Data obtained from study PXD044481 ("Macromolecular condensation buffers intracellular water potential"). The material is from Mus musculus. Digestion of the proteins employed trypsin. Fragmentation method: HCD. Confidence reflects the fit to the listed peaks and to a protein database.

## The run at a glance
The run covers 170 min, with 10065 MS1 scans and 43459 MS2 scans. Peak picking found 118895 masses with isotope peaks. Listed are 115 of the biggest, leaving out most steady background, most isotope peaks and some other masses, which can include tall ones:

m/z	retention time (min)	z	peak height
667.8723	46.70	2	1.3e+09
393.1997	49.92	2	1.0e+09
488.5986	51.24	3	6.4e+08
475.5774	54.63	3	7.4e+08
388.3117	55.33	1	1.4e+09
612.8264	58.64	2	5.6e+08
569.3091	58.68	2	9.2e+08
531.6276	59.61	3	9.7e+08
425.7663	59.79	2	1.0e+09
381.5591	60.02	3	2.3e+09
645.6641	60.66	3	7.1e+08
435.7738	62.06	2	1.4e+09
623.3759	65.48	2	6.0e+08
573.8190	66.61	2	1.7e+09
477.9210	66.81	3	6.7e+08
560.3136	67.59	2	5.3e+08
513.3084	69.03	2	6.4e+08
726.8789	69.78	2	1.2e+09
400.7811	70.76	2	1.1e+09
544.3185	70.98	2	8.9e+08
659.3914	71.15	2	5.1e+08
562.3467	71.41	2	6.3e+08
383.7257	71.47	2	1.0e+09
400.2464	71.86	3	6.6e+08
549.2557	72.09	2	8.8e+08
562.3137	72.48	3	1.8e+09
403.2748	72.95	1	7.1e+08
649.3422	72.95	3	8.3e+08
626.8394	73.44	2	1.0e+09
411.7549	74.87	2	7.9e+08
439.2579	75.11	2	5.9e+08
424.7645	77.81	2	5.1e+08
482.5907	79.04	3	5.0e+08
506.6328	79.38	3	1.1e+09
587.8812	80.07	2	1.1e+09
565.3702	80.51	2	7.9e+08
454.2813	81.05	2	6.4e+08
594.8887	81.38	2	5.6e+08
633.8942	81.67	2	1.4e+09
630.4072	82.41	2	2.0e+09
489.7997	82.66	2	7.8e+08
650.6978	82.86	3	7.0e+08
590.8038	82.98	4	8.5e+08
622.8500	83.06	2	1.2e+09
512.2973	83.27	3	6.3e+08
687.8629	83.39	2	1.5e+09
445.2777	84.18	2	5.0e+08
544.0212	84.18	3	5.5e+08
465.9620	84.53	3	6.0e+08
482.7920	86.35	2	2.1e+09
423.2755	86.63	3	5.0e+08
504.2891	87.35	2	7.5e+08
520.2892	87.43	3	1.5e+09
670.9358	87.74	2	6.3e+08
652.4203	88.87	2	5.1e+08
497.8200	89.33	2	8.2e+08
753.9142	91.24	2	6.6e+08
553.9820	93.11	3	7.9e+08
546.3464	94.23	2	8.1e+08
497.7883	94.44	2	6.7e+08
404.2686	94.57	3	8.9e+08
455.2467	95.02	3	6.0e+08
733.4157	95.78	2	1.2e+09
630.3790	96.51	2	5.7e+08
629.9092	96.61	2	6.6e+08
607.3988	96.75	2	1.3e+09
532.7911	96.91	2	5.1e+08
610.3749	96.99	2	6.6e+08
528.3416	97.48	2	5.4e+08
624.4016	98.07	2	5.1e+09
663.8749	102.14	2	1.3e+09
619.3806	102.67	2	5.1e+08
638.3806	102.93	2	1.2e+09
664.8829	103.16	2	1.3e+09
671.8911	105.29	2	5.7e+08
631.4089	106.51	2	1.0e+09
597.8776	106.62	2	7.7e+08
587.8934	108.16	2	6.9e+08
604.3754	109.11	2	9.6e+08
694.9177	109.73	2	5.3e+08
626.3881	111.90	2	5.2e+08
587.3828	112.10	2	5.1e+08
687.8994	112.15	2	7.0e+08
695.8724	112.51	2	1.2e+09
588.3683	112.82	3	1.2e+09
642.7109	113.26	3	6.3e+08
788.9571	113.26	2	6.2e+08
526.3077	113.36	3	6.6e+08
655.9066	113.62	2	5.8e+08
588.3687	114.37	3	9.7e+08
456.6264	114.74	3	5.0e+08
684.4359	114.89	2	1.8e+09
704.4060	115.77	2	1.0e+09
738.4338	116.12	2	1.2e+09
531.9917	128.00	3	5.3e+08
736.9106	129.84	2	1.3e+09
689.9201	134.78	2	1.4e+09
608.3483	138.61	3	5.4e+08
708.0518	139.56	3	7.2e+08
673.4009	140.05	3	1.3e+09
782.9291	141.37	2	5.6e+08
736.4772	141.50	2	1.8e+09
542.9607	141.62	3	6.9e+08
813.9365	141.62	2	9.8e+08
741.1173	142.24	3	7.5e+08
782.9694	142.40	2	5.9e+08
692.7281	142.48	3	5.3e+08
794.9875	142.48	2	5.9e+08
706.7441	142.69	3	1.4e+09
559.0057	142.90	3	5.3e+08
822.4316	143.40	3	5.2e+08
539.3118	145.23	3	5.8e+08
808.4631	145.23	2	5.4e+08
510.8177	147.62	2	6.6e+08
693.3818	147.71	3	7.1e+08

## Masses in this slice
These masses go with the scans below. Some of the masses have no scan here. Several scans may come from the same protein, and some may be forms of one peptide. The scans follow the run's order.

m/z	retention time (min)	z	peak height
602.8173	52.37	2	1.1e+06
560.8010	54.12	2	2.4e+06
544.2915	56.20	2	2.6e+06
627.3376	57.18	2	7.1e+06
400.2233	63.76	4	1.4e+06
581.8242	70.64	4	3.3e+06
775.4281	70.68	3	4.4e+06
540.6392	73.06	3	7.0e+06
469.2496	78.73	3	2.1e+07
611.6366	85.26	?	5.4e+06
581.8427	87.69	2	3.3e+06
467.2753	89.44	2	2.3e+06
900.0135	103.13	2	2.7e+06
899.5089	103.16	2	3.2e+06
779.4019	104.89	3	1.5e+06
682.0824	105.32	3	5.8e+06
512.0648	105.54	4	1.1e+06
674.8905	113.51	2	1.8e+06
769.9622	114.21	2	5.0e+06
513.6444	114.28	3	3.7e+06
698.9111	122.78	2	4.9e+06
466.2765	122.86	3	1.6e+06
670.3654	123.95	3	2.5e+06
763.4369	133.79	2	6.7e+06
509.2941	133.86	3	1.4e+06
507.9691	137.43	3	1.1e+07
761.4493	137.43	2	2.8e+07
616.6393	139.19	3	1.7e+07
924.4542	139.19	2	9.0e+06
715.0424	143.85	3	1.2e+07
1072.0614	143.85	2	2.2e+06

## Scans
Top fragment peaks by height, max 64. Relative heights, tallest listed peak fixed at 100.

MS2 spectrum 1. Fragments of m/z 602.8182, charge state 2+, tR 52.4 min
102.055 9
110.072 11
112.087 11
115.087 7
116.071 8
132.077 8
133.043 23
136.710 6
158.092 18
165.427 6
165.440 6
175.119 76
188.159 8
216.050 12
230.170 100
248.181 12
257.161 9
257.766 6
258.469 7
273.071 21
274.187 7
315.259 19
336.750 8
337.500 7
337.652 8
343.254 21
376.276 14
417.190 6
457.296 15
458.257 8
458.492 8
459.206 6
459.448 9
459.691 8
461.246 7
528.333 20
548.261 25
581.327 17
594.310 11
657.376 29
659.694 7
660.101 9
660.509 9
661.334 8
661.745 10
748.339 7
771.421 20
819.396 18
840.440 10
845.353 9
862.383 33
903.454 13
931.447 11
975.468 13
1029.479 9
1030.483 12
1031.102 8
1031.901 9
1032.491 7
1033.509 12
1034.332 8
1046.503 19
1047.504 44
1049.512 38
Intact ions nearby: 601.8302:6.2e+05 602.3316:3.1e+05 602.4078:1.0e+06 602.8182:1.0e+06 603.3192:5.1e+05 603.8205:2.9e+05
Candidate peptides:
1) [+229.1629]-INAENC[+57.0215]VR - near certain
Protein: Kelch repeat and BTB domain-containing protein 2 (Kbtbd2, G3X9X1)
Ion assignments: 230.170 intact tag | 175.119 y1 | 862.383 y7 | 657.376 b4 | 548.261 y4 | 133.043 immonium C(cam) | 343.254 b1 | 528.333 b3 | 771.421 b5 | 315.259 a1 | 158.092 y1-NH3 | 457.296 b2 | 903.454 a6 | 112.087 immonium R-NH3 | 594.310 p-NH3^2 | 931.447 b6 | 845.353 y7-NH3 | 257.161 y2-NH3 | 102.055 immonium E | 748.339 y6 | 274.187 y2 | 417.190 y3-NH3

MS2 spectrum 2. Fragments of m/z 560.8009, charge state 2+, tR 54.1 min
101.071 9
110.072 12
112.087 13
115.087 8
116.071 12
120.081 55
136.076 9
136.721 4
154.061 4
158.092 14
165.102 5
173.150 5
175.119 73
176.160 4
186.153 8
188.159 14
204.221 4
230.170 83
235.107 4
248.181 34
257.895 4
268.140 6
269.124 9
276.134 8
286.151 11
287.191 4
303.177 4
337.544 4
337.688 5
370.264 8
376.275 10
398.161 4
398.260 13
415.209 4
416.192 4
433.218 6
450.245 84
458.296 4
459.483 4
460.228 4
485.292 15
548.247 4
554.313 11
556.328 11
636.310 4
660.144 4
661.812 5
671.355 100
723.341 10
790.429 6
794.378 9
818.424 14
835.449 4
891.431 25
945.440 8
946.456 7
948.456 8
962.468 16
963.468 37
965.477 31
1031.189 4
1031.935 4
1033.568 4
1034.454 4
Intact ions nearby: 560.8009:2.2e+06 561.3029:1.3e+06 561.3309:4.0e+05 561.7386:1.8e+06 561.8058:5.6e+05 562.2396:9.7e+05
Candidate peptides:
1) [+229.1629]-PASADFQR - near certain
Protein: Immunoglobulin-binding protein 1 (Igbp1, Q61249)
Ion assignments: 671.355 b5 | 450.245 y3 | 230.170 intact tag | 175.119 y1 | 120.081 immonium F | 485.292 b3 | 158.092 y1-NH3 | 818.424 b6 | 398.260 b2 | 112.087 immonium R-NH3 | 286.151 y2-NH3 | 556.328 b4 | 723.341 y6 | 794.378 y7 | 101.071 immonium Q | 370.264 a2 | 276.134 int(FQ) | 790.429 a6 | 433.218 y3-NH3 | 303.177 y2 | 636.310 y5 | 548.247 y4-NH3

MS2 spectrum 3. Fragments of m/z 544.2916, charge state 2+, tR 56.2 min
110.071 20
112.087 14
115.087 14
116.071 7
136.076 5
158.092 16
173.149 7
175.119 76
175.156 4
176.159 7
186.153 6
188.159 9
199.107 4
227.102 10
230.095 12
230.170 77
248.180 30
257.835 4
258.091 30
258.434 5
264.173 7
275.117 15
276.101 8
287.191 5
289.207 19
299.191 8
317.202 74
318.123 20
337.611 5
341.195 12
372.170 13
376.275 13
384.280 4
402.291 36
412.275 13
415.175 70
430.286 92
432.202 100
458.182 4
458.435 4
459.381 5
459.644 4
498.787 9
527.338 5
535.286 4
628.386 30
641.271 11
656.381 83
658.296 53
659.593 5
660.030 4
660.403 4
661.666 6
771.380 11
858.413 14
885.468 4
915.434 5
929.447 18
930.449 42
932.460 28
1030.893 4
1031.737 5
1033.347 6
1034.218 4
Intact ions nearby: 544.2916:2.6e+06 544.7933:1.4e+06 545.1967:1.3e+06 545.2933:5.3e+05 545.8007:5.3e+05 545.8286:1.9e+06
Candidate peptides:
1) [+229.1629]-SIPEPC[+57.0215]R - near certain
Protein: 3'-5' exoribonuclease HELZ2 (Helz2, E9QAM5)
Ion assignments: 432.202 y3 | 430.286 b2 | 656.381 b4 | 230.170 intact tag | 175.119 y1 | 317.202 b1 | 415.175 y3-NH3 | 658.296 y5 | 402.291 a2 | 628.386 a4 | 258.091 int(PC[+57.0215]) | 318.123 y2-NH3 | 289.207 a1 | 158.092 y1-NH3 | 112.087 immonium R-NH3 | 412.275 b2-H2O | 230.095 int(PC[+57.0215]-CO) | 641.271 y5-NH3 | 771.380 y6 | 227.102 int(PE) | 527.338 b3 | 535.286 p-H2O^2 | 199.107 int(PE-CO)

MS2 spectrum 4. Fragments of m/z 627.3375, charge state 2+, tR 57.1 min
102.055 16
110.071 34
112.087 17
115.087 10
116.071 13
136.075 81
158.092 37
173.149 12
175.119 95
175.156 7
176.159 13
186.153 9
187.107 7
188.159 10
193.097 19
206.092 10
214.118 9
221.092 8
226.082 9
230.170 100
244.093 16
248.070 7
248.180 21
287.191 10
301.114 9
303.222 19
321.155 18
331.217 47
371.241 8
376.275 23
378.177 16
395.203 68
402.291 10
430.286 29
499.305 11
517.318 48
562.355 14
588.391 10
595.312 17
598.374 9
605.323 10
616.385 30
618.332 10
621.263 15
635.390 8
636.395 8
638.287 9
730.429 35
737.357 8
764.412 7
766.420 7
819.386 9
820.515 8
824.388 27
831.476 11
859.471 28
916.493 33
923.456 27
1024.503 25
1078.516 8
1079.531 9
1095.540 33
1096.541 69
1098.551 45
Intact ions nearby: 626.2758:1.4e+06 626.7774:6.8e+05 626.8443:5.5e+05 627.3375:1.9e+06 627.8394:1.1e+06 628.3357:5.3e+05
Candidate peptides:
1) [+229.1629]-TVSVNEGYR - near certain
Protein: Myotubularin-related protein 12 (Mtmr12, Q80TA6)
Ion assignments: 230.170 intact tag | 175.119 y1 | 136.075 immonium Y | 395.203 y3 | 517.318 b3 | 331.217 b1 | 158.092 y1-NH3 | 730.429 b5 | 916.493 b7 | 616.385 b4 | 430.286 b2 | 859.471 b6 | 824.388 y7 | 923.456 y8 | 303.222 a1 | 193.097 int(GY-CO) | 321.155 y2-NH3 | 112.087 immonium R-NH3 | 378.177 y3-NH3 | 102.055 immonium E | 244.093 int(NE) | 621.263 y5-NH3 | 831.476 a6 | 499.305 b3-H2O | 588.391 a4 | 402.291 a2 | 618.332 p-H2O^2 | 638.287 y5 | 301.114 int(NEG) | 226.082 int(NE-H2O) | 598.374 b4-H2O | 214.118 int(VN) | 737.357 y6 | 221.092 int(GY) | 187.107 int(VS)

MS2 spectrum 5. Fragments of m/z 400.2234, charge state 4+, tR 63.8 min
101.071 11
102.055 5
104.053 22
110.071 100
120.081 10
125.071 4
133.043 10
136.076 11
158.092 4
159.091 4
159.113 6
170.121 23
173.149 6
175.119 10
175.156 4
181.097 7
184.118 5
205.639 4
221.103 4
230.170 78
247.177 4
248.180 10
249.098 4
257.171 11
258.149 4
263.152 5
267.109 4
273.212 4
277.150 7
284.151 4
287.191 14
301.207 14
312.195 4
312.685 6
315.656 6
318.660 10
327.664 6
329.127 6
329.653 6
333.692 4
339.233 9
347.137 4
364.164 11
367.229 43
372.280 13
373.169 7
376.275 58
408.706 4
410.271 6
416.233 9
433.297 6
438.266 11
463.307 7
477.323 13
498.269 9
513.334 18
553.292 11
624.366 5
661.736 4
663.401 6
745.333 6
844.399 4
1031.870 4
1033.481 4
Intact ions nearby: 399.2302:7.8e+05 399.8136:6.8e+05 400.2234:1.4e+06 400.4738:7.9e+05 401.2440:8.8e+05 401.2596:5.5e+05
Candidate peptides:
1) [+229.1629]-HMC[+57.0215]SVLQHK[+229.1629] - near certain
Protein: Leucine-rich repeat flightless-interacting protein 2 (Lrrfip2, A0A668KLE1)
Ion assignments: 110.071 immonium H | 230.170 intact tag | 376.275 y1 | 367.229 b1 | 104.053 immonium M | 513.334 y2 | 364.164 b4-H2O^2 | 257.171 y2^2 | 101.071 immonium Q | 133.043 immonium C(cam) | 339.233 a1 | 498.269 b2 | 373.169 b4^2 | 329.653 b3^2 | 329.127 int(C[+57.0215]SV-H2O) | 312.685 y3-NH3^2 | 745.333 b4 | 624.366 y3-NH3 | 184.118 b1^2 | 844.399 b5 | 347.137 int(C[+57.0215]SV)

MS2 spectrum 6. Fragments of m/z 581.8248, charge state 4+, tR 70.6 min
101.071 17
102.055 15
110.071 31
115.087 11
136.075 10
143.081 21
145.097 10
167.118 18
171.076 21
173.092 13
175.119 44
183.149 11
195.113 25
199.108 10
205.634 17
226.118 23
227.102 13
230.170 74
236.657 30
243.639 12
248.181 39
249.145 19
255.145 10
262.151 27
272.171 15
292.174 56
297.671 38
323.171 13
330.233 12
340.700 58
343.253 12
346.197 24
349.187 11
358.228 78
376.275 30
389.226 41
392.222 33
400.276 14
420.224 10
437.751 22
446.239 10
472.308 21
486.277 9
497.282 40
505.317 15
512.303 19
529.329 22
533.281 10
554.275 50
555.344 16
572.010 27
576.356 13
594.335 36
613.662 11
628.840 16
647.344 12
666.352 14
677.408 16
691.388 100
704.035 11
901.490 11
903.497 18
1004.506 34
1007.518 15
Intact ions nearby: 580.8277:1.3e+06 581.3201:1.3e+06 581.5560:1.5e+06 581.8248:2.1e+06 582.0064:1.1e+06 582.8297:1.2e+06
Candidate peptides:
1) [+229.1629]-QPQPPPPPPPATAQPPPGAPR - very likely
Protein: Striatin-interacting protein 1 (Strip1, Q8C079)
Ion assignments: 691.388 y7 | 358.228 b1 | 230.170 intact tag | 175.119 y1 | 497.282 y5 | 297.671 y6^2 | 594.335 y6 | 346.197 y7^2 | 226.118 int(PGA) | 249.145 y5^2 | 101.071 immonium Q | 628.840 y13^2 | 555.344 a3 | 272.171 y2 | 323.171 int(PQP) | 330.233 a1 | 349.187 int(PPPG) | 255.145 y2-NH3 | 420.224 int(PQPP)

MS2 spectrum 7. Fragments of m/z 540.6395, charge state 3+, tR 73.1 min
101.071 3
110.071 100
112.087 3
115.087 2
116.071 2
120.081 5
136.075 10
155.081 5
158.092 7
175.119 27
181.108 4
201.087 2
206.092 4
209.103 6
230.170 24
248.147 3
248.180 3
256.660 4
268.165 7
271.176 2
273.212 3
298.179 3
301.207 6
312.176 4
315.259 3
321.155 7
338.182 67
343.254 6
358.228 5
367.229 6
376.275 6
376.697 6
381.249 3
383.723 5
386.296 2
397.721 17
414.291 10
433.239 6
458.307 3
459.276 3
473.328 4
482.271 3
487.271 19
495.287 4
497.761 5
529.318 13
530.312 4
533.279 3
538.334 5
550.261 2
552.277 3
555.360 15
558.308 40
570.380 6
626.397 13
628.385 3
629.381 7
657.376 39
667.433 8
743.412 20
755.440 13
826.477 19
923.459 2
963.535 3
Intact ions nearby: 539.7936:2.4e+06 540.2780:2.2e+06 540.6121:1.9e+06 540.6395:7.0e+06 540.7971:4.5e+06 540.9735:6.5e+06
Candidate peptides:
1) [+229.1629]-QEAVHAEAPGLLR - near certain
Protein: Myotubularin-related protein 12 (Mtmr12, Q80TA6)
Ion assignments: 110.071 immonium H | 558.308 b3 | 657.376 b4 | 175.119 y1 | 230.170 intact tag | 826.477 y8 | 487.271 b2 | 397.721 b5^2 | 555.360 y5 | 755.440 y7 | 626.397 y6 | 268.165 int(PGL) | 629.381 a4 | 158.092 y1-NH3 | 433.239 b6^2 | 209.103 int(HA) | 538.334 y5-NH3 | 358.228 b1 | 497.761 b7^2 | 155.081 int(PG) | 530.312 a3 | 181.108 int(HA-CO) | 101.071 immonium Q | 533.279 b8^2 | 963.535 y9 | 112.087 immonium R-NH3 | 381.249 int(PGLL) | 459.276 a2 | 458.307 y4 | 482.271 y9^2 | 271.176 y2-NH3 | 201.087 int(EA)
Looks chimeric with: [+229.1629]-ALDVDYR, 2+, precursor 540.80. Ions: 338.182 y2 | 414.291 b2 | 529.318 b3 | 552.277 y4 | 628.385 b4 | 743.412 b5

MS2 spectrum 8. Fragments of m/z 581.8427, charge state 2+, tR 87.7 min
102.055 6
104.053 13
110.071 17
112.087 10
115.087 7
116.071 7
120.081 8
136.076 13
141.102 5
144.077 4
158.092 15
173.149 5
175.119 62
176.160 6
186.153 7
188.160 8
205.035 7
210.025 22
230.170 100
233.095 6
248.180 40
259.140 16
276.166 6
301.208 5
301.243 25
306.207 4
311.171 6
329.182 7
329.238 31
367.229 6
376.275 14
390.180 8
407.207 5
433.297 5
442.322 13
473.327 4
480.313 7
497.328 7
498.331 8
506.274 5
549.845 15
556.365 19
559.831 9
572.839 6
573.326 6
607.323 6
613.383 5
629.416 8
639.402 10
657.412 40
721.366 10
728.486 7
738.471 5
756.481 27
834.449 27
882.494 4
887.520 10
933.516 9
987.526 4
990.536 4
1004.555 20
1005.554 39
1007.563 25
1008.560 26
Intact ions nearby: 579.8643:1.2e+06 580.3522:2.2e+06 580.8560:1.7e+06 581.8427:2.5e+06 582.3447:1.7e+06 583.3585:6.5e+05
Candidate peptides:
1) [+229.1629]-VLNTVMTR - near certain
Protein: 3'-5' exoribonuclease HELZ2 (Helz2, E9QAM5)
Ion assignments: 230.170 intact tag | 175.119 y1 | 657.412 b4 | 329.238 b1 | 756.481 b5 | 834.449 y7 | 301.243 a1 | 556.365 b3 | 259.140 y2-NH3 | 158.092 y1-NH3 | 104.053 immonium M | 442.322 b2 | 887.520 b6 | 721.366 y6 | 639.402 b4-H2O | 112.087 immonium R-NH3 | 390.180 y3-NH3 | 629.416 a4 | 728.486 a5 | 329.182 int(LNT) | 573.326 p-NH3^2 | 233.095 int(MT) | 276.166 y2 | 311.171 int(LNT-H2O) | 572.839 p-H2O^2 | 607.323 y5 | 407.207 y3 | 506.274 y4 | 738.471 b5-H2O

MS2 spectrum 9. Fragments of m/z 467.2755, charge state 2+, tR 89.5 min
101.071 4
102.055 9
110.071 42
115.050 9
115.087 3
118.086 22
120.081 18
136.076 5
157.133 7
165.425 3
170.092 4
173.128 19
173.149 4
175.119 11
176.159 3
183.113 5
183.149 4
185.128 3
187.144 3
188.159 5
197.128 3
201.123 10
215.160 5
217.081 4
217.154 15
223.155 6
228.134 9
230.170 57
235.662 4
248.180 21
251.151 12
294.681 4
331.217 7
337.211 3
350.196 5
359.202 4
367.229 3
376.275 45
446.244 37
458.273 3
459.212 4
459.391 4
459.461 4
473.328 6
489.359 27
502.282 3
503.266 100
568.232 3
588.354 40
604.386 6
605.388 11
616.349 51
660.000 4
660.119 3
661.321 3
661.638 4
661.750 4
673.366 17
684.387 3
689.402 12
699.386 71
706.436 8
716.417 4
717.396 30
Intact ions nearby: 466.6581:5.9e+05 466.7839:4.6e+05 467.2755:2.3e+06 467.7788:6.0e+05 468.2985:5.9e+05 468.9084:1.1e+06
Candidate peptides:
1) [+229.1629]-TDGITVV - very likely
Protein: Isoform 2 of Coxsackievirus and adenovirus receptor homolog (Cxadr, P97792-2) (or a close relative)
Ion assignments: 503.266 b3 | 699.386 b5-H2O | 230.170 intact tag | 616.349 b4 | 588.354 a4 | 446.244 b2 | 717.396 b5 | 118.086 y1 | 217.154 y2 | 689.402 a5 | 331.217 b1 | 458.273 p-H2O^2

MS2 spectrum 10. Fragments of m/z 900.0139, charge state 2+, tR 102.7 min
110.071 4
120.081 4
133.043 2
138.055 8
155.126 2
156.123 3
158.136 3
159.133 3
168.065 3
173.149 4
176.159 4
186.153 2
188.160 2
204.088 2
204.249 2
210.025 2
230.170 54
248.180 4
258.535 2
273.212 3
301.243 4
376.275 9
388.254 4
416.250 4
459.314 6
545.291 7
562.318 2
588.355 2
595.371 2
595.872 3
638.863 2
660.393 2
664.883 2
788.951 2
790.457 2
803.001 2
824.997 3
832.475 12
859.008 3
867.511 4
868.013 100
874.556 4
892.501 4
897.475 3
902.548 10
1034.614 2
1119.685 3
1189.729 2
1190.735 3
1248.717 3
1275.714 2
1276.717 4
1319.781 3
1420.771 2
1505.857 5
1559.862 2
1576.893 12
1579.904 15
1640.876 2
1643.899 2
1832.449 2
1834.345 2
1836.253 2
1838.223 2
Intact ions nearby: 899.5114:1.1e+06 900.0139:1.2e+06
Candidate peptides:
1) [+229.1629]-WEK[+229.1629]PFEM[+15.9949]K[+229.1629] picked at isotope +1 - likely
Protein: Alpha-1-antiproteinase (SERPINA1, P34955, Bos taurus), a common contaminant, if the peptide is right
Ion assignments: 868.013 p-CH4SO^2 iso1 | 230.170 intact tag | 832.475 y5-CH4SO | 902.548 b3 | 376.275 y1 | 545.291 b2 | 459.314 y2-CH4SO | 120.081 immonium F | 867.511 p-CH4SO^2 | 1276.717 b6 iso1 | 416.250 b1 | 388.254 a1 | 874.556 a3 | 1190.735 y6-CH4SO iso1 | 1275.714 b6 | 588.355 y3-CH4SO | 1189.729 y6-CH4SO

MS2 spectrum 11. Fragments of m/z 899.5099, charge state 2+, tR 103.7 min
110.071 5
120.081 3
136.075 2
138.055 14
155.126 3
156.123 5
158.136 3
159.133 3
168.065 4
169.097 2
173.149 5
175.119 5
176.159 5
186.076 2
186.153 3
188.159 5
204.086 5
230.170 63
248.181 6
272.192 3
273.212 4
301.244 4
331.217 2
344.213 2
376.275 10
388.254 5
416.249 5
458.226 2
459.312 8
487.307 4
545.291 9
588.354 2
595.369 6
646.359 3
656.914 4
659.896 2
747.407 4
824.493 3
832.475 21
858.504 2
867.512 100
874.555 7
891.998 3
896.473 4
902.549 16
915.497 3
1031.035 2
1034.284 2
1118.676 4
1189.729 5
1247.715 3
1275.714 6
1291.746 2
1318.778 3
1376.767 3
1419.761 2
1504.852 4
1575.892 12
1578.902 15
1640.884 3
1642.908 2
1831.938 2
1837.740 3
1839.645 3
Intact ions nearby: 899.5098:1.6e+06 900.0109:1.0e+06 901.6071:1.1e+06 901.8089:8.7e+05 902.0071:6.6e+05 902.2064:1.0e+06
Candidate peptides:
1) [+229.1629]-WEK[+229.1629]PFEM[+15.9949]K[+229.1629] - very likely
Protein: Alpha-1-antiproteinase (SERPINA1, P34955, Bos taurus), a common contaminant
Ion assignments: 867.512 p-CH4SO^2 | 230.170 intact tag | 832.475 y5-CH4SO | 902.549 b3 | 376.275 y1 | 545.291 b2 | 459.312 y2-CH4SO | 874.555 a3 | 1275.714 b6 | 388.254 a1 | 416.249 b1 | 1189.729 y6-CH4SO | 896.473 y5 | 1247.715 a6 | 1318.778 y7-CH4SO | 120.081 immonium F | 588.354 y3-CH4SO

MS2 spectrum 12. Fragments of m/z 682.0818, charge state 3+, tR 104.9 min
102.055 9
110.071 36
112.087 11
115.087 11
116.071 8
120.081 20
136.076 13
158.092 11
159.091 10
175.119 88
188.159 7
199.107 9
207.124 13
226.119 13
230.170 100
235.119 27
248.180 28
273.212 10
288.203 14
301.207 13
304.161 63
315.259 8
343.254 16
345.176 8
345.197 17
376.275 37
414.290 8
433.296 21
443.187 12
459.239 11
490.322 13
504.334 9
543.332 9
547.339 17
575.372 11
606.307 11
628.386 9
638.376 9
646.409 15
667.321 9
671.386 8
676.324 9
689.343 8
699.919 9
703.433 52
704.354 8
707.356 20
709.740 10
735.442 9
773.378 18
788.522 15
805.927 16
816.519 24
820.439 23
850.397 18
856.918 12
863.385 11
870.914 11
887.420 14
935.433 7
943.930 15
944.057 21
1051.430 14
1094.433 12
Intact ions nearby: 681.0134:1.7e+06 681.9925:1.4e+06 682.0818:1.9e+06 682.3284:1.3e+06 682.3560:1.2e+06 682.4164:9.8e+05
Candidate peptides:
1) [+229.1629]-AIEQLK[+229.1629]EQAAAGK[+229.1629] - very likely
Protein: Eukaryotic translation initiation factor 2A (Eif2a, Q8BJW6)
Ion assignments: 230.170 intact tag | 376.275 y1 | 433.296 y2 | 646.409 y5 | 301.207 b1 | 575.372 y4 | 273.212 a1 | 699.919 b8^2 | 504.334 y3 | 735.442 b9^2 | 102.055 immonium E | 543.332 b3 | 414.290 b2 | 671.386 b4

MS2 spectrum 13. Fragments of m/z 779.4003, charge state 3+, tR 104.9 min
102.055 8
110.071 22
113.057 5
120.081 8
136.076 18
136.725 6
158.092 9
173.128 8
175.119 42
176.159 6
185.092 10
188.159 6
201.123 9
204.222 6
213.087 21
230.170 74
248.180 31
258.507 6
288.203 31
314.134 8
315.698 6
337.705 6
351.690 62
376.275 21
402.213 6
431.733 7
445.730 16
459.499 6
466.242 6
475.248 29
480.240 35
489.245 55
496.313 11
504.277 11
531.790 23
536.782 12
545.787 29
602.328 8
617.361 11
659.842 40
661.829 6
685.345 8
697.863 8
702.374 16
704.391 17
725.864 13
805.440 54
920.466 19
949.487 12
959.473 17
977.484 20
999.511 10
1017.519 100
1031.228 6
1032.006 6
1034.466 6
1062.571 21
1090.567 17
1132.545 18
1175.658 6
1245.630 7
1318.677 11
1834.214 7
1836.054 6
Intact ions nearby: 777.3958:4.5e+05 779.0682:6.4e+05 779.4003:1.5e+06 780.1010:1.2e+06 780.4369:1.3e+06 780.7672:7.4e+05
Candidate peptides:
1) [+229.1629]-RGSGDTSSLIDPDTSLSELR picked at isotope +1 - near certain
Protein: Leucine-rich repeat flightless-interacting protein 2 (Lrrfip2, A0A668KLE1)
Ion assignments: 1017.519 y9 | 230.170 intact tag | 351.690 b5^2 | 489.245 b8^2 | 805.440 y7 | 175.119 y1 | 659.842 b11^2 | 480.240 b8-H2O^2 | 288.203 y2 | 545.787 b9^2 | 213.087 int(DP) | 1062.571 a9 | 977.484 b8 | 920.466 y8 | 1132.545 y10 | 959.473 b8-H2O | 1090.567 b9 | 704.391 y6 | 702.374 b5 | 445.730 b7^2 | 536.782 b9-H2O^2 | 949.487 a8 | 504.277 y4 | 1318.677 b11 | 617.361 y5 | 185.092 int(DP-CO) | 999.511 y9-H2O | 158.092 y1-NH3 | 201.123 int(SL) | 173.128 int(SL-CO) | 602.328 b10^2 | 314.134 int(PDT) | 102.055 immonium E | 685.345 b5-NH3 | 1245.630 y11 | 402.213 b6^2

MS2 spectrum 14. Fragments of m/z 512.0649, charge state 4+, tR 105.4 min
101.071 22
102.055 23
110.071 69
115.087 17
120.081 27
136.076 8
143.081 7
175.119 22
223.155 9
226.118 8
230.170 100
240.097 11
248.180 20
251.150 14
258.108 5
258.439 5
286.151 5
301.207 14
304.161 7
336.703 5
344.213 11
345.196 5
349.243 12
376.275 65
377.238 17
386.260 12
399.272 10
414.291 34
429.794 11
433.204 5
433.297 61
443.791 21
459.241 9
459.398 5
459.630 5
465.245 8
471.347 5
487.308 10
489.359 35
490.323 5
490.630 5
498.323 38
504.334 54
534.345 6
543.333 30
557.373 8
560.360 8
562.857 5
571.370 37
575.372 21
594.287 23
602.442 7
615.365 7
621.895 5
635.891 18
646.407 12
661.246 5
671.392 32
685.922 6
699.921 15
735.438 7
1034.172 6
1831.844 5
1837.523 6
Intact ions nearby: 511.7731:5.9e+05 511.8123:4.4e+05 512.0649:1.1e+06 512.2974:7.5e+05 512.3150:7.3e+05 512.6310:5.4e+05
Candidate peptides:
1) [+229.1629]-AIEQLK[+229.1629]EQAAAGK[+229.1629] picked at isotope +1 - near certain
Protein: Eukaryotic translation initiation factor 2A (Eif2a, Q8BJW6)
Ion assignments: 230.170 intact tag | 376.275 y1 | 433.297 y2 | 504.334 y3 | 571.370 b6^2 | 414.291 b2 | 671.392 b4 | 543.333 b3 | 102.055 immonium E | 101.071 immonium Q | 575.372 y4 | 635.891 b7^2 | 699.921 b8^2 | 301.207 b1 | 646.407 y5 | 487.308 y3-NH3 | 615.365 int(K[+229.1629]EQ) | 735.438 b9^2 | 562.857 b6-NH3^2

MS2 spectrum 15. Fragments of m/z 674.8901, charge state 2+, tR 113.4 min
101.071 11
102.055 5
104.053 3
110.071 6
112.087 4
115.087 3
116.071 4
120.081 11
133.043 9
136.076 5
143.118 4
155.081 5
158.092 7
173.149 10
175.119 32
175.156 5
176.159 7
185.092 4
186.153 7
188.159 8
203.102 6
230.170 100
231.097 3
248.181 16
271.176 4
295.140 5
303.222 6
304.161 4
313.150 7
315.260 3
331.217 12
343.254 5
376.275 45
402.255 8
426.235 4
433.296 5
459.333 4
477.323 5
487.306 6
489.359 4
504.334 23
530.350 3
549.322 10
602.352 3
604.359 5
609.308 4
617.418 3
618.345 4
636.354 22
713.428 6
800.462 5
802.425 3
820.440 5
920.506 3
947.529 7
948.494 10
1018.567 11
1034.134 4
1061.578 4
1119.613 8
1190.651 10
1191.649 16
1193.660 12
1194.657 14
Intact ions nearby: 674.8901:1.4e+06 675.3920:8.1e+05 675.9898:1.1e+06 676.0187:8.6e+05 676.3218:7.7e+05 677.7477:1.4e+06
Candidate peptides:
1) [+229.1629]-TAFSPSQLLR - near certain
Protein: Homeobox protein EMX1 (Emx1, Q04742) (or a close relative)
Ion assignments: 230.170 intact tag | 175.119 y1 | 636.354 b4 | 331.217 b1 | 101.071 immonium Q | 120.081 immonium F | 1018.567 y9 | 549.322 b3 | 948.494 b7 | 402.255 b2 | 158.092 y1-NH3 | 313.150 int(PSQ) | 947.529 y8 | 713.428 y6 | 303.222 a1 | 800.462 y7 | 295.140 int(PSQ-H2O) | 820.440 b6 | 618.345 b4-H2O | 1061.578 b8 | 271.176 y2-NH3 | 426.235 int(PSQL) | 112.087 immonium R-NH3 | 920.506 a7 | 802.425 b6-H2O

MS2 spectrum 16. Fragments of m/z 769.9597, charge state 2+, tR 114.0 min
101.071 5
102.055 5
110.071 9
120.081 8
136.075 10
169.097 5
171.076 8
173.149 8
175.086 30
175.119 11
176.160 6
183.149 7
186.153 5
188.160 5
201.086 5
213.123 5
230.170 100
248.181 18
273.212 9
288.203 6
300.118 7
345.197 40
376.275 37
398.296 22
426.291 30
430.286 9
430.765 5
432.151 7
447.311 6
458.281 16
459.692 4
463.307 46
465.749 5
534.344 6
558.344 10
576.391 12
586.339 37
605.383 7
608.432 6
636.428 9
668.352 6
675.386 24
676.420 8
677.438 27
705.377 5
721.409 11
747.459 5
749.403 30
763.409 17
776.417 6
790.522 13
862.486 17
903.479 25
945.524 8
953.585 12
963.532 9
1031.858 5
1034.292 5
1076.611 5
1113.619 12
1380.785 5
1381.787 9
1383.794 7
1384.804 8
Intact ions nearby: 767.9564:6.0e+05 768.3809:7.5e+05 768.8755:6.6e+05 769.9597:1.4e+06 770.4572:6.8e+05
Candidate peptides:
1) [+229.1629]-DLQYITISK[+229.1629] - near certain
Protein: Afadin (Afdn, Q9QZQ1)
Ion assignments: 230.170 intact tag | 463.307 y2 | 345.197 b1 | 586.339 b3 | 376.275 y1 | 749.403 b4 | 677.438 y4 | 862.486 b5 | 458.281 b2 | 790.522 y5 | 576.391 y3 | 953.585 y6 | 721.409 a4 | 136.075 immonium Y | 558.344 a3 | 963.532 b6 | 430.286 a2 | 945.524 b6-H2O | 1076.611 b7 | 101.071 immonium Q

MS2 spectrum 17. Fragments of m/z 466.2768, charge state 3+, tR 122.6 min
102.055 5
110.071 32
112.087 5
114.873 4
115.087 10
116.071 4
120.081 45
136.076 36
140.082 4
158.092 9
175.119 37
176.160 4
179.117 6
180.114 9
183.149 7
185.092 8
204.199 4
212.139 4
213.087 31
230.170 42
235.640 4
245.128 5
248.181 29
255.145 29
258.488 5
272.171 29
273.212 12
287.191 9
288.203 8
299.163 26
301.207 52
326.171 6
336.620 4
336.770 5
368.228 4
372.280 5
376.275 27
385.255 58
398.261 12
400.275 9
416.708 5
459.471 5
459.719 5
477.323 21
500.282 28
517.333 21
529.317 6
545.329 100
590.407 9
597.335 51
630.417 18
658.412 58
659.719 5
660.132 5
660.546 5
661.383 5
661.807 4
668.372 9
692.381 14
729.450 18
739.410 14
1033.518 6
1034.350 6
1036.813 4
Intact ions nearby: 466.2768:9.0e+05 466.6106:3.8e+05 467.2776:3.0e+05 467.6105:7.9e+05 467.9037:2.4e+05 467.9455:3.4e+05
Candidate peptides:
1) [+229.1629]-APFLAAPDIPR - near certain
Protein: Adhesion G-protein coupled receptor G1 (Adgrg1, Q8K209)
Ion assignments: 545.329 b3 | 658.412 b4 | 385.255 y3 | 301.207 b1 | 597.335 y5 | 120.081 immonium F | 230.170 intact tag | 175.119 y1 | 213.087 int(PD) | 255.145 y2-NH3 | 272.171 y2 | 500.282 y4 | 517.333 a3 | 630.417 a4 | 729.450 b5 | 739.410 y7 | 273.212 a1 | 398.261 b2 | 668.372 y6 | 158.092 y1-NH3 | 185.092 int(PD-CO) | 326.171 int(PDI) | 245.128 int(PF) | 112.087 immonium R-NH3 | 368.228 y3-NH3

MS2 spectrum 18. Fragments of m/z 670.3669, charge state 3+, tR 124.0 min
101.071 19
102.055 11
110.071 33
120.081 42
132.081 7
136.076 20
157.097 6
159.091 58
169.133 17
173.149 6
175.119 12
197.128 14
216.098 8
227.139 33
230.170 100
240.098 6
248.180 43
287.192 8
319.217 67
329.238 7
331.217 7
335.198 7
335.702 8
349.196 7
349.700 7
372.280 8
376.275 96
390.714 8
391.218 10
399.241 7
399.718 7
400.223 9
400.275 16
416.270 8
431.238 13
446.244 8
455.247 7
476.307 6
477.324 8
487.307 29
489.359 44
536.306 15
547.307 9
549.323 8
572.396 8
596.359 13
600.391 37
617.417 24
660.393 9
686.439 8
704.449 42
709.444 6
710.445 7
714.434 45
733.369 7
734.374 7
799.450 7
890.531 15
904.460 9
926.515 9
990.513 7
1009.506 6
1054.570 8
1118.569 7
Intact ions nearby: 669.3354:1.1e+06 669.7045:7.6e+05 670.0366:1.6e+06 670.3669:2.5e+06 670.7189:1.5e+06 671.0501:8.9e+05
Candidate peptides: unassigned

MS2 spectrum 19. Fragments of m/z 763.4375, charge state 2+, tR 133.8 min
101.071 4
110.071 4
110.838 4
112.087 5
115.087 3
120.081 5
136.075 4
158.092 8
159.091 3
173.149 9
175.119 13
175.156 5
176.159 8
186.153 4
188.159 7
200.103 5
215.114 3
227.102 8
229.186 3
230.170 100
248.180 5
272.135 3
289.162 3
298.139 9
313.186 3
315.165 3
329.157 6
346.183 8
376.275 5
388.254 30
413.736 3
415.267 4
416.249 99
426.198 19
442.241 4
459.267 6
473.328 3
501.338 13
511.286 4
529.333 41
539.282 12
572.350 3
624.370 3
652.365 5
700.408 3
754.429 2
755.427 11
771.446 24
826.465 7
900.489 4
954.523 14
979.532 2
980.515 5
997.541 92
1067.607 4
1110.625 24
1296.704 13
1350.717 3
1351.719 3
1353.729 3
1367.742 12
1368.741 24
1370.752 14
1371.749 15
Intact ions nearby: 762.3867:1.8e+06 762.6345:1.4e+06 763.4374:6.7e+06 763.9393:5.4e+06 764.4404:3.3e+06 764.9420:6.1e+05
Candidate peptides:
1) [+229.1629]-WIPEAQILGGGR - near certain
Protein: Myotubularin-related protein 12 (Mtmr12, Q80TA6)
Ion assignments: 230.170 intact tag | 416.249 b1 | 997.541 y10 | 529.333 b2 | 388.254 a1 | 1110.625 y11 | 771.446 y8 | 426.198 int(PEAQ) | 954.523 b6 | 501.338 a2 | 175.119 y1 | 539.282 int(PEAQI) | 755.427 b4 | 298.139 int(PEA) | 346.183 y4 | 227.102 int(PE) | 158.092 y1-NH3 | 826.465 b5 | 459.267 y5 | 329.157 y4-NH3 | 112.087 immonium R-NH3 | 200.103 int(AQ) | 652.365 int(PEAQIL) | 980.515 y10-NH3 | 101.071 immonium Q | 900.489 y9 | 442.241 y5-NH3 | 1067.607 b7 | 313.186 int(AQI) | 572.350 y6 | 700.408 y7 | 215.114 y2-NH3 | 289.162 y3 | 272.135 y3-NH3 | 159.091 immonium W | 979.532 y10-H2O | 754.429 p-H2O^2

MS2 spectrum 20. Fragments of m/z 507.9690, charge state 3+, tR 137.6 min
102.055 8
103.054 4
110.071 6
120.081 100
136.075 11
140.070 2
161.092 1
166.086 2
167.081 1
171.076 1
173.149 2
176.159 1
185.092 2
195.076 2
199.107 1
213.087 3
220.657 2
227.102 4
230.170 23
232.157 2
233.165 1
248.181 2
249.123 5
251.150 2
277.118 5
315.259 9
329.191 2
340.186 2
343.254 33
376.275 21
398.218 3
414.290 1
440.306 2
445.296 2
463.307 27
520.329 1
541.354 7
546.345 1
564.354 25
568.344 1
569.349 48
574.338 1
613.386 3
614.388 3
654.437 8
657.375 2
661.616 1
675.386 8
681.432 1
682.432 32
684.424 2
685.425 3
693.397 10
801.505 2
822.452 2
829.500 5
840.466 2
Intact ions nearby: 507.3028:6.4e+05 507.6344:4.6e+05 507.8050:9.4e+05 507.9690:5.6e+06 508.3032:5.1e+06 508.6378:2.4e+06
Candidate peptides:
1) [+229.1629]-LPELFETSK[+229.1629] - near certain
Protein: Immunoglobulin-binding protein 1 (Igbp1, Q61249)
Ion assignments: 120.081 immonium F | 569.349 b3 | 343.254 b1 | 682.432 b4 | 463.307 y2 | 564.354 y3 | 230.170 intact tag | 376.275 y1 | 693.397 y4 | 315.259 a1 | 102.055 immonium E | 675.386 y4-H2O | 654.437 a4 | 541.354 a3 | 277.118 int(FE) | 829.500 b5 | 249.123 int(FE-CO) | 227.102 int(PE) | 340.186 int(PEL) | 801.505 a5 | 440.306 b2 | 840.466 y5 | 232.157 y2^2 | 822.452 y5-H2O | 445.296 y2-H2O | 546.345 y3-H2O | 199.107 int(PE-CO)

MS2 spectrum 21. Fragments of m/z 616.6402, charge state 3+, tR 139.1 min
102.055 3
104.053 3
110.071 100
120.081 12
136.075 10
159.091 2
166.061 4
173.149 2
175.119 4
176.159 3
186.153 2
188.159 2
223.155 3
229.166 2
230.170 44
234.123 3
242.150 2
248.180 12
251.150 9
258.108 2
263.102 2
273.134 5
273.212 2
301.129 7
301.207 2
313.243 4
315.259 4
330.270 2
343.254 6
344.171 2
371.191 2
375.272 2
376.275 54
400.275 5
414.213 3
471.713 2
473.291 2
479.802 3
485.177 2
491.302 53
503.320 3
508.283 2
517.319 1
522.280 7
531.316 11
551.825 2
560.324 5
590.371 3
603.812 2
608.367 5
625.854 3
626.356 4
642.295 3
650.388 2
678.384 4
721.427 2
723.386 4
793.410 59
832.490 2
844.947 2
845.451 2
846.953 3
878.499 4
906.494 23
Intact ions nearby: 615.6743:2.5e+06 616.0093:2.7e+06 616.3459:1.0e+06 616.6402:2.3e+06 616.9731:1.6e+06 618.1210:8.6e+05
Candidate peptides:
1) [+229.1629]-LGMFDLHYC[+47.9847]DK[+229.1629] - very likely
Protein: Alpha-1-antiproteinase (SERPINA1, P34955, Bos taurus), a common contaminant
Ion assignments: 110.071 immonium H | 793.410 b5 | 376.275 y1 | 491.302 y2 | 230.170 intact tag | 906.494 b6 | 120.081 immonium F | 531.316 b3 | 136.075 immonium Y | 251.150 int(LH) | 522.280 b7^2 | 301.129 int(HY) | 343.254 b1 | 400.275 b2 | 273.134 int(HY-CO) | 678.384 b4 | 315.259 a1 | 878.499 a6 | 414.213 int(LHY) | 503.320 a3 | 642.295 y3 | 223.155 int(LH-CO) | 104.053 immonium M | 473.291 y2-H2O | 263.102 int(FD) | 603.812 b8^2 | 650.388 a4 | 471.713 y5^2

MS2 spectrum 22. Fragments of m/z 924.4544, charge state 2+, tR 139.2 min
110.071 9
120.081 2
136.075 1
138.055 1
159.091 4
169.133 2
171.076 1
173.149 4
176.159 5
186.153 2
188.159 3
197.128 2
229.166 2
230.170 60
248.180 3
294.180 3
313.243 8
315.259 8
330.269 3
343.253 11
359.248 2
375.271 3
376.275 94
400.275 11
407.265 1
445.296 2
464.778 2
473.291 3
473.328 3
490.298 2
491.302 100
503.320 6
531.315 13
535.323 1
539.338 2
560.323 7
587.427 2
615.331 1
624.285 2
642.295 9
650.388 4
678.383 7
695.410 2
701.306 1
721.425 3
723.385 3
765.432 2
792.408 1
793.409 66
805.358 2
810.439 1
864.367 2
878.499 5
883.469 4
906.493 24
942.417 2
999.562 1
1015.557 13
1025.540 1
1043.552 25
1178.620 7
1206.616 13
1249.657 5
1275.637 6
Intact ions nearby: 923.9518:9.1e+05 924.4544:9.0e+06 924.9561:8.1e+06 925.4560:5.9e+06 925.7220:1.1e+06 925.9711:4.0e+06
The same neutral mass as scan 21, in a different charge state and at about the same time. The peaks in common include scan 21's b2, b3, b4, b5, b6, y1, y2 and y3.
Candidate peptides:
1) [+229.1629]-LGMFDLHYC[+47.9847]DK[+229.1629] - very likely
Protein: Alpha-1-antiproteinase (SERPINA1, P34955, Bos taurus), a common contaminant
Ion assignments: 491.302 y2 | 376.275 y1 | 793.409 b5 | 230.170 intact tag | 1043.552 b7 | 906.493 b6 | 531.315 b3 | 1015.557 a7 | 1206.616 b8 | 400.275 b2 | 343.253 b1 | 110.071 immonium H | 642.295 y3 | 315.259 a1 | 678.383 b4 | 1178.620 a8 | 503.320 a3 | 878.499 a6 | 650.388 a4 | 473.291 y2-H2O | 120.081 immonium F | 942.417 y5 | 805.358 y4 | 359.248 y1-NH3 | 624.285 y3-H2O | 136.075 immonium Y | 1025.540 b7-H2O

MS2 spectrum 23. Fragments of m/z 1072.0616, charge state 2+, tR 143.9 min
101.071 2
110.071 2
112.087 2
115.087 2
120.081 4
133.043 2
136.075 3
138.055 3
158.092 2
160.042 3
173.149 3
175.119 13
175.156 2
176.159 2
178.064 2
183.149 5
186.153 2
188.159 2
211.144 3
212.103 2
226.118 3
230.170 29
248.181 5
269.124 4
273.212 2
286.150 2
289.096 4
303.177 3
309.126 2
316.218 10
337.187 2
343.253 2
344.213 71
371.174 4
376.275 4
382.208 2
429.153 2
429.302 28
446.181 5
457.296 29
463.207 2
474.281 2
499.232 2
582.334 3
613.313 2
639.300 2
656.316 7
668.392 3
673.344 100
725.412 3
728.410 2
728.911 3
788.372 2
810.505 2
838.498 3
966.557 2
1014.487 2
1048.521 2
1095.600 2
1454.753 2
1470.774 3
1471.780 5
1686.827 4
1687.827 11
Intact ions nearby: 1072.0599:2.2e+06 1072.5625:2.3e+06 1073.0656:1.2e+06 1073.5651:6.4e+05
Candidate peptides:
1) [+229.1629]-NIPNGLQEFLDPLC[+57.0215]QR - near certain
Protein: Afadin (Afdn, Q9QZQ1)
Ion assignments: 673.344 y5 | 344.213 b1 | 457.296 b2 | 230.170 intact tag | 429.302 a2 | 175.119 y1 | 316.218 a1 | 656.316 y5-NH3 | 446.181 y3-NH3 | 183.149 int(IP-CO) | 371.174 int(PLC[+57.0215]) | 1686.827 y14 | 269.124 int(PNG) | 289.096 int(C[+57.0215]Q) | 120.081 immonium F | 211.144 int(IP) | 725.412 b5 | 668.392 b4 | 838.498 b6 | 1470.774 b11 | 303.177 y2 | 499.232 int(PLC[+57.0215]Q) | 158.092 y1-NH3 | 112.087 immonium R-NH3 | 382.208 int(IPNG) | 810.505 a6 | 133.043 immonium C(cam) | 463.207 y3 | 1095.600 b8 | 101.071 immonium Q | 212.103 int(PN) | 1048.521 y8 | 286.150 y2-NH3 | 966.557 b7 | 788.372 y6

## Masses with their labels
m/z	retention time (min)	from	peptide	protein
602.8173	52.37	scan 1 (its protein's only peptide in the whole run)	[+229.1629]-INAENC[+57.0215]VR	Kbtbd2 (rests on one peptide)
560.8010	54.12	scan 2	[+229.1629]-PASADFQR	Igbp1
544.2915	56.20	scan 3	[+229.1629]-SIPEPC[+57.0215]R	Helz2
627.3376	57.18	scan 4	[+229.1629]-TVSVNEGYR	Mtmr12
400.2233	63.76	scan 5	[+229.1629]-HMC[+57.0215]SVLQHK[+229.1629]	Lrrfip2
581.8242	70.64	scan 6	[+229.1629]-QPQPPPPPPPATAQPPPGAPR	Strip1
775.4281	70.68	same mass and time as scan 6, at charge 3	[+229.1629]-QPQPPPPPPPATAQPPPGAPR	Strip1
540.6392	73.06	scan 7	[+229.1629]-QEAVHAEAPGLLR	Mtmr12
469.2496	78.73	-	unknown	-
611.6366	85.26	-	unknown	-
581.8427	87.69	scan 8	[+229.1629]-VLNTVMTR	Helz2
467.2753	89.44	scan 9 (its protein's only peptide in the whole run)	[+229.1629]-TDGITVV	Cxadr (or a close relative) (rests on one peptide)
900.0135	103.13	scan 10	[+229.1629]-WEK[+229.1629]PFEM[+15.9949]K[+229.1629] picked at isotope +1 (uncertain)	SERPINA1 of Bos taurus, a contaminant, if the peptide is right
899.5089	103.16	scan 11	[+229.1629]-WEK[+229.1629]PFEM[+15.9949]K[+229.1629]	SERPINA1 of Bos taurus, a contaminant
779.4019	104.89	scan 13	[+229.1629]-RGSGDTSSLIDPDTSLSELR picked at isotope +1	Lrrfip2
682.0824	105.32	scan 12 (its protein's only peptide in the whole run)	[+229.1629]-AIEQLK[+229.1629]EQAAAGK[+229.1629]	Eif2a (rests on one peptide)
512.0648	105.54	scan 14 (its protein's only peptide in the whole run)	[+229.1629]-AIEQLK[+229.1629]EQAAAGK[+229.1629] picked at isotope +1	Eif2a (rests on one peptide)
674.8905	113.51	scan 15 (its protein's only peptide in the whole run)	[+229.1629]-TAFSPSQLLR	Emx1 (or a close relative) (rests on one peptide)
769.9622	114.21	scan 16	[+229.1629]-DLQYITISK[+229.1629]	Afdn
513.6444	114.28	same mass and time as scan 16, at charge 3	[+229.1629]-DLQYITISK[+229.1629]	Afdn
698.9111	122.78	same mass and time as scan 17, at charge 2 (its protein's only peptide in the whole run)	[+229.1629]-APFLAAPDIPR	Adgrg1 (rests on one peptide)
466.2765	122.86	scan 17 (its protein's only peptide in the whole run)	[+229.1629]-APFLAAPDIPR	Adgrg1 (rests on one peptide)
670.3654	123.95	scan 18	unknown	-
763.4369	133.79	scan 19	[+229.1629]-WIPEAQILGGGR	Mtmr12
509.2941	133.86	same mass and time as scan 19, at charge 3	[+229.1629]-WIPEAQILGGGR	Mtmr12
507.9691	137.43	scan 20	[+229.1629]-LPELFETSK[+229.1629]	Igbp1
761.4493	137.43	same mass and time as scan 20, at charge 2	[+229.1629]-LPELFETSK[+229.1629]	Igbp1
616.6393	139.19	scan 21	[+229.1629]-LGMFDLHYC[+47.9847]DK[+229.1629]	SERPINA1 of Bos taurus, a contaminant
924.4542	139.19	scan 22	[+229.1629]-LGMFDLHYC[+47.9847]DK[+229.1629]	SERPINA1 of Bos taurus, a contaminant
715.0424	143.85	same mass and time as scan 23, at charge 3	[+229.1629]-NIPNGLQEFLDPLC[+57.0215]QR	Afdn
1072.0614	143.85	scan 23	[+229.1629]-NIPNGLQEFLDPLC[+57.0215]QR	Afdn

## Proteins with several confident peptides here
- Scans 2 and 20: 2 peptides of Immunoglobulin-binding protein 1 (Igbp1, Q61249). These scans cover residues 13-21 and 289-296 of its 340 residues.
- Scans 3 and 8: 2 peptides of 3'-5' exoribonuclease HELZ2 (Helz2, E9QAM5). These scans cover residues 1143-1150 and 2411-2417 of its 2947 residues.
- Scans 4, 7 and 19: 3 peptides of Myotubularin-related protein 12 (Mtmr12, Q80TA6). These scans cover residues 226-234, 646-657 and 685-697 of its 747 residues.
- Scans 5 and 13: 2 peptides of Leucine-rich repeat flightless-interacting protein 2 (Lrrfip2, A0A668KLE1). These scans cover residues 327-346 and 434-442 of its 722 residues.
- Scans 11, 21 and 22: 2 peptides of Alpha-1-antiproteinase (SERPINA1, P34955, Bos taurus), a common contaminant. These scans cover residues 216-223 and 246-256 of its 416 residues. Scan 10 may belong here too.
- Scans 16 and 23: 2 peptides of Afadin (Afdn, Q9QZQ1). These scans cover residues 947-962 and 1492-1500 of its 1820 residues.